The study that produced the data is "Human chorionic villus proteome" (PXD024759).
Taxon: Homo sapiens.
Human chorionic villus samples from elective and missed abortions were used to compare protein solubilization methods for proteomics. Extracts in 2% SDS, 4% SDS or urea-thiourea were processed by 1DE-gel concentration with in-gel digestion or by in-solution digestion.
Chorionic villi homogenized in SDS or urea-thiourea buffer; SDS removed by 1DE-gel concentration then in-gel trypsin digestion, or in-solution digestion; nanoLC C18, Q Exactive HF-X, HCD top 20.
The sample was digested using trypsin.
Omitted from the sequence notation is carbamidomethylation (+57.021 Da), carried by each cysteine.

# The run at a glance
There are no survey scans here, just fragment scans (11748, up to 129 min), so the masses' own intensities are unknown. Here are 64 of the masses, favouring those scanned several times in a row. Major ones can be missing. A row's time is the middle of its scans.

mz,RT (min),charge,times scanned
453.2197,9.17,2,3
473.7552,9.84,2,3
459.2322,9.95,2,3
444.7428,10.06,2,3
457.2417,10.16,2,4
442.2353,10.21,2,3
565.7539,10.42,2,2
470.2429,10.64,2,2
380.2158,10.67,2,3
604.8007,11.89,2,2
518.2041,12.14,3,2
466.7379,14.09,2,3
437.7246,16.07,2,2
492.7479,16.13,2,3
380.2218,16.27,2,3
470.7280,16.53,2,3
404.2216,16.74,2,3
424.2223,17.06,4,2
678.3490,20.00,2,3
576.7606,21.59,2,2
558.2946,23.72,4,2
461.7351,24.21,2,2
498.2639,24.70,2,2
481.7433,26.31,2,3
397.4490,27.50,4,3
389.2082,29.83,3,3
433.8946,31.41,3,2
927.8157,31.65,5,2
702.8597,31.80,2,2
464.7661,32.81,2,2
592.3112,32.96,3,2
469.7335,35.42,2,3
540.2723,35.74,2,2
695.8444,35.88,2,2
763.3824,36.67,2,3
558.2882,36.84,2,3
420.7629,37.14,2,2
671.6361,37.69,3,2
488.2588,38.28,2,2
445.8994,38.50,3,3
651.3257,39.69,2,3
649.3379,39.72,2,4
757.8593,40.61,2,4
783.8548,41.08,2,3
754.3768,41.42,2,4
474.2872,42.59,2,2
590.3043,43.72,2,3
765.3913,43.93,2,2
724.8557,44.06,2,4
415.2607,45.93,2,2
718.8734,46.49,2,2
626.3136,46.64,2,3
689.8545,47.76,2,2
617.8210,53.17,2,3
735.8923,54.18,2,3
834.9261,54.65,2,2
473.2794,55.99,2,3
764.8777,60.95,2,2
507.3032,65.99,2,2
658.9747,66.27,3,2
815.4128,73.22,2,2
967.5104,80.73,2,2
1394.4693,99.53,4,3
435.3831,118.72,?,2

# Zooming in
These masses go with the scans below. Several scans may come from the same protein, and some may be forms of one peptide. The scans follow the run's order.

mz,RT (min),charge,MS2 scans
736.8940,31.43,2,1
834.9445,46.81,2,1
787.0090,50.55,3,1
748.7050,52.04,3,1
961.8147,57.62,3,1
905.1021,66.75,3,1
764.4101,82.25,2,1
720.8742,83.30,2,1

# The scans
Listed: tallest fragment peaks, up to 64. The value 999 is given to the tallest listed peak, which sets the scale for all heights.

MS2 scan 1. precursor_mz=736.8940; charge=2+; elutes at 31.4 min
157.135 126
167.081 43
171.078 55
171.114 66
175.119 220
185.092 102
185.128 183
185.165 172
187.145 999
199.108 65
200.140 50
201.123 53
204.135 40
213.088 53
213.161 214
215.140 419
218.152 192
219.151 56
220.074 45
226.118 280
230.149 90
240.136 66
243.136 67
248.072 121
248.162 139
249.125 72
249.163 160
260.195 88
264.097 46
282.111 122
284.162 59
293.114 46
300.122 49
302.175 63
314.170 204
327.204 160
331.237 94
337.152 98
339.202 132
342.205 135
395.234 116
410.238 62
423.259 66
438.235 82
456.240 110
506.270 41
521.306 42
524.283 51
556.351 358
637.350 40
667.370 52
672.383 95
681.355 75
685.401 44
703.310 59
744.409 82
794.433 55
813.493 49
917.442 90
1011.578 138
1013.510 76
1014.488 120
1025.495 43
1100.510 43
Match: TLSCPTKEPQIAK (confidence 0.99)
Annotated peaks:
a2	187.15
y2-H2O	200.14
y2-NH3	201.12
b2	215.14
y2	218.15
b3-H2O	284.16
b3	302.18
internal PTK	327.20
y3	331.24
y5	556.35
y6-H2O	667.37
y6	685.40
y7	813.49
b8	917.44
y9	1011.58
b9	1014.49

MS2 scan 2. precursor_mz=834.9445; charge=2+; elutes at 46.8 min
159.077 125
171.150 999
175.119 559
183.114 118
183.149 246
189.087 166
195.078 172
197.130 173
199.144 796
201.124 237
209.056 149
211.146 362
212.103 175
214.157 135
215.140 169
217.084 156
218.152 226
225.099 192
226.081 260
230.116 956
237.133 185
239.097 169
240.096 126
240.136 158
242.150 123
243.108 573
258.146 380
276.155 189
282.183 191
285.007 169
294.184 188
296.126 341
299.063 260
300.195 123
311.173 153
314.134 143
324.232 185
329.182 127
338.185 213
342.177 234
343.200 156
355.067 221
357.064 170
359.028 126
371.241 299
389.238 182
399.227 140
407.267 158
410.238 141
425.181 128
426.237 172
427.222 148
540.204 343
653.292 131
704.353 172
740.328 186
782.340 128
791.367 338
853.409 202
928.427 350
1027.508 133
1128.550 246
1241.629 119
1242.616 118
Match: VVTQITVHSAEDLEK (confidence 0.99)
Annotated peaks:
a2	171.15
b2	199.14
y2-H2O	258.15
y2	276.16
b3-H2O	282.18
b3	300.20
internal VTQ-H2O	311.17
internal VTQ	329.18
internal TQI	343.20
y3	389.24
b4-H2O	410.24
y6	704.35
y7	791.37
y8	928.43
y9	1027.51
y10	1128.55
y11	1241.63

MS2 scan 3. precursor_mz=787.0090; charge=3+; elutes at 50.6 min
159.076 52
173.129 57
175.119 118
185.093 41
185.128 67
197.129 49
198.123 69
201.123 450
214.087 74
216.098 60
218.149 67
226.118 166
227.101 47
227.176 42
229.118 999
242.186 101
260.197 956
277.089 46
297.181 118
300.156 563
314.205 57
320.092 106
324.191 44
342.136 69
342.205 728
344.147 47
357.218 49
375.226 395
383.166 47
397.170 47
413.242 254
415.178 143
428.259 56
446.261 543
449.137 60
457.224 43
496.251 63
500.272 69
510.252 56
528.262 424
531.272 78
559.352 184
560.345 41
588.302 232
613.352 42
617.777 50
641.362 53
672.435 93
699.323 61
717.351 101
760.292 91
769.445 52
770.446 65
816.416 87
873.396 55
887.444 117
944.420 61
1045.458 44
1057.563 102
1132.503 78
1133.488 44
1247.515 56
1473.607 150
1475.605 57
Match: DGM(ox)ELVPQPEDSTAICQCHR (confidence 0.90)
Annotated peaks:
y1	175.12
b3	320.09
b4	449.14
y5	760.29
y6	873.40
y7	944.42
y8	1045.46
y9	1132.50
y10	1247.52
y12	1473.61

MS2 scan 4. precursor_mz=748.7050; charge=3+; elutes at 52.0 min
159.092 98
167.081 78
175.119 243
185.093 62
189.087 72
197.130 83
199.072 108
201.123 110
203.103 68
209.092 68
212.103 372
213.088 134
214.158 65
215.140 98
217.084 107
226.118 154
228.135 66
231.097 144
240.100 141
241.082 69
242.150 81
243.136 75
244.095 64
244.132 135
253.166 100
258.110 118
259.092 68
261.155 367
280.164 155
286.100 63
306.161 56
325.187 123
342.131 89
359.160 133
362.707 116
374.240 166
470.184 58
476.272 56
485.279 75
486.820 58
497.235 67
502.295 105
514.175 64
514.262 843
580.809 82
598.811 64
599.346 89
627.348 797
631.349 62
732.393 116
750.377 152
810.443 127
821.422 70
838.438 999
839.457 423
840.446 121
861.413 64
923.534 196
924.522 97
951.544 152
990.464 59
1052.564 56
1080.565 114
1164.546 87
Match: IREDLPNLESSEETEQINK (confidence 0.99)
Annotated peaks:
internal ES-CO	189.09
internal ES-H2O	199.07
internal ET-CO	203.10
internal PN	212.10
internal ET-H2O	213.09
internal QI-CO	214.16
internal ES	217.08
internal NL	228.14
internal ET	231.10
internal EQ-H2O	240.10
internal EE-H2O	241.08
internal QI	242.15
y4-NH3²⁺	243.14
y2-NH3	244.13
b2-NH3	253.17
internal EQ	258.11
internal EE	259.09
y2	261.16
internal LPN	325.19
internal TEQ	359.16
b6²⁺	362.71
y3	374.24
b8²⁺	476.27
y4-NH3	485.28
b4-NH3	497.24
y4	502.30
b4	514.26
b5	627.35
y5	631.35
y6	732.39
a7	810.44
b7-NH3	821.42
b7	838.44
a8	923.53
b8	951.54
y8	990.46
b9	1080.57
y10	1164.55

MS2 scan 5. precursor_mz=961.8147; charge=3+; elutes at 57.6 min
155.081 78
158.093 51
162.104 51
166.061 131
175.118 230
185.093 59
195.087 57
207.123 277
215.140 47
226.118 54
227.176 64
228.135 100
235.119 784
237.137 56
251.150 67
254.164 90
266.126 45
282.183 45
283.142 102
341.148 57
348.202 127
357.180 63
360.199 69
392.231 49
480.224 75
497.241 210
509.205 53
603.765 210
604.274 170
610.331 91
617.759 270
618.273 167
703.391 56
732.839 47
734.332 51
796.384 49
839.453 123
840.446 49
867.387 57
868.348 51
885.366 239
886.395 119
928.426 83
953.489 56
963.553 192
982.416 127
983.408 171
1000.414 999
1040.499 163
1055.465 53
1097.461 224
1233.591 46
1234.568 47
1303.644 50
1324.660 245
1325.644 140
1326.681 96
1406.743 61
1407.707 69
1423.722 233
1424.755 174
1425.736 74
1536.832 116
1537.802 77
Match: RPQDICDDPHLIVGNISNHQLTQGR (confidence 0.99)
Annotated peaks:
y1-NH3	158.09
y1	175.12
internal PH-CO	207.12
internal LT	215.14
internal PQ	226.12
internal LI	227.18
internal NI	228.14
internal PH	235.12
b2-NH3	237.14
internal HL	251.15
b2	254.16
internal HQ	266.13
internal PHL	348.20
y3	360.20
b4-NH3	480.22
b4	497.24
b5	610.33
b10²⁺	617.76
y7	839.45
b7-H2O	867.39
b7-NH3	868.35
y8	953.49
b8-H2O	982.42
b8-NH3	983.41
b8	1000.41
b9	1097.46
y12	1324.66
y13	1423.72
y14	1536.83

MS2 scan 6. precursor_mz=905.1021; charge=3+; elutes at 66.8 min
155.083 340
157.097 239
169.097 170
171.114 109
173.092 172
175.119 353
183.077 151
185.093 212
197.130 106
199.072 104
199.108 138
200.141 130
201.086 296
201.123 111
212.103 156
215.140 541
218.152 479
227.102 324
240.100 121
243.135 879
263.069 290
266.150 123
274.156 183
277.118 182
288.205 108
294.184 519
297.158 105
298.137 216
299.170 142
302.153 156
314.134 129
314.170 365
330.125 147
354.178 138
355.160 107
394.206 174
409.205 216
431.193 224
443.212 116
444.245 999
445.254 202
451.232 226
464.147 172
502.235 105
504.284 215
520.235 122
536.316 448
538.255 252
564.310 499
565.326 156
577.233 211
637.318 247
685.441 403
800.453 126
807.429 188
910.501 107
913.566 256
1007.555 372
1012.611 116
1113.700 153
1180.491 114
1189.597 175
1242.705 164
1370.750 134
Match: M(ox)DSNIQGIENPGFEASPPAQGIPEAK (confidence 0.90)
Annotated peaks:
b2-CH4SO	199.07
y2-H2O	200.14
y2-NH3	201.12
y2	218.15
b2	263.07
internal PPA	266.15
internal PAQ	297.16
y6-NH3²⁺	299.17
internal PGF	302.15
internal PAQG	354.18
internal PGFE	431.19
y4	444.25
internal PPAQG	451.23
b4	464.15
internal PGFEA	502.24
y10²⁺	504.28
b5	577.23
y9	910.50
y10	1007.56
Probable second peptide in the scan: LEAELGNM(ox)QGLVEDFK, charge 2, m/z 904.94; its peaks: b2 243.14, y2 294.18, b3 314.17, y4 538.26, y5 637.32, y7 807.43

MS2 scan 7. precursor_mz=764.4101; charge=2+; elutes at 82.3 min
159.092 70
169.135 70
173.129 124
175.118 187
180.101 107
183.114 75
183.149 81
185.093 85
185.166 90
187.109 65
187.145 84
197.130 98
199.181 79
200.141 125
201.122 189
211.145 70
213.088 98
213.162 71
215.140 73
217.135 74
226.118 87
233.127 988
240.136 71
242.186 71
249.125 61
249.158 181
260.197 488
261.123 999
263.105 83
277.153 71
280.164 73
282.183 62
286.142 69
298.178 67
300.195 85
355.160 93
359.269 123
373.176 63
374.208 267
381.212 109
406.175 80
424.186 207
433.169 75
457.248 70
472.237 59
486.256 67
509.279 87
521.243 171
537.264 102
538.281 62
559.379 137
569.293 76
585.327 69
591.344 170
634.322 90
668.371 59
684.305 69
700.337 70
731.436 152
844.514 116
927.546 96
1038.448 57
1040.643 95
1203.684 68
Match: YPYLM(ox)LGDSLVLK (confidence 0.99)
Annotated peaks:
internal SL-CO	173.13
internal SL-H2O	183.11
internal SL	201.12
a2	233.13
y2-H2O	242.19
internal YL-CO	249.16
y2	260.20
b2	261.12
internal YL	277.15
internal LGD	286.14
y3	359.27
internal PYL	374.21
b3-H2O	406.18
b3	424.19
internal PYLM(ox)	521.24
b4	537.26
y5	559.38
internal PYLM(ox)L	634.32
b5	684.31
y7	731.44
y8	844.51
y9-CH4SO	927.55
b9-H2O	1038.45

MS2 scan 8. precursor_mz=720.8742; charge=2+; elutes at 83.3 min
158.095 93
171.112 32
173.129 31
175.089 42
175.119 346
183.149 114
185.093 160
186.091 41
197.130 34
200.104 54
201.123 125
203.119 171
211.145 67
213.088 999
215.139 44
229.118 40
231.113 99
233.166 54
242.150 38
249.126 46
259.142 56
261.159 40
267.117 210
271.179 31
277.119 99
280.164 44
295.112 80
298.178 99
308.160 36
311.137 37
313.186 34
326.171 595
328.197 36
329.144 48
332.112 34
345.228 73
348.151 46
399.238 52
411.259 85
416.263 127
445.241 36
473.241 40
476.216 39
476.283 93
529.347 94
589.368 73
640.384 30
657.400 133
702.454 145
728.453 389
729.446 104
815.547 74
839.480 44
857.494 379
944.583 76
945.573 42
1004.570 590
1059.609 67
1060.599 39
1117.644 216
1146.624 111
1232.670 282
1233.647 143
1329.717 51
Match: M(ox)FSDEILLSLTR (confidence 0.99)
Annotated peaks:
y1-NH3	158.10
y1	175.12
b2-CH4SO	231.11
y2-NH3	259.14
a2	267.12
b2	295.11
y4	476.28
y5	589.37
y6	702.45
y7	815.55
y8	944.58
y9	1059.61
y10	1146.62

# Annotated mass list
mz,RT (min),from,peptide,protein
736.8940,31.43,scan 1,TLSCPTKEPQIAK,POGLUT3
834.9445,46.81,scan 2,VVTQITVHSAEDLEK,CAPN6
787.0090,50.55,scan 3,DGM(ox)ELVPQPEDSTAICQCHR,POGLUT3
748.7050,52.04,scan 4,IREDLPNLESSEETEQINK,VPS35
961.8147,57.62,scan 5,RPQDICDDPHLIVGNISNHQLTQGR,CAPN6
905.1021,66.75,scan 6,M(ox)DSNIQGIENPGFEASPPAQGIPEAK,VSIR
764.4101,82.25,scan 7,YPYLM(ox)LGDSLVLK,POGLUT3
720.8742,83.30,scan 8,M(ox)FSDEILLSLTR,POGLUT3

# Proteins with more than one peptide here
- Scans 1, 3, 7 and 8: 4 peptides of Protein O-glucosyltransferase 3 (POGLUT3, Q7Z4H8). These scans cover residues 153-165, 216-227, 382-394 and 480-499 of its 507 residues.
- Scans 2 and 5: 2 peptides of Calpain-6 (CAPN6, Q9Y6Q1). These scans cover residues 53-77 and 516-530 of its 641 residues.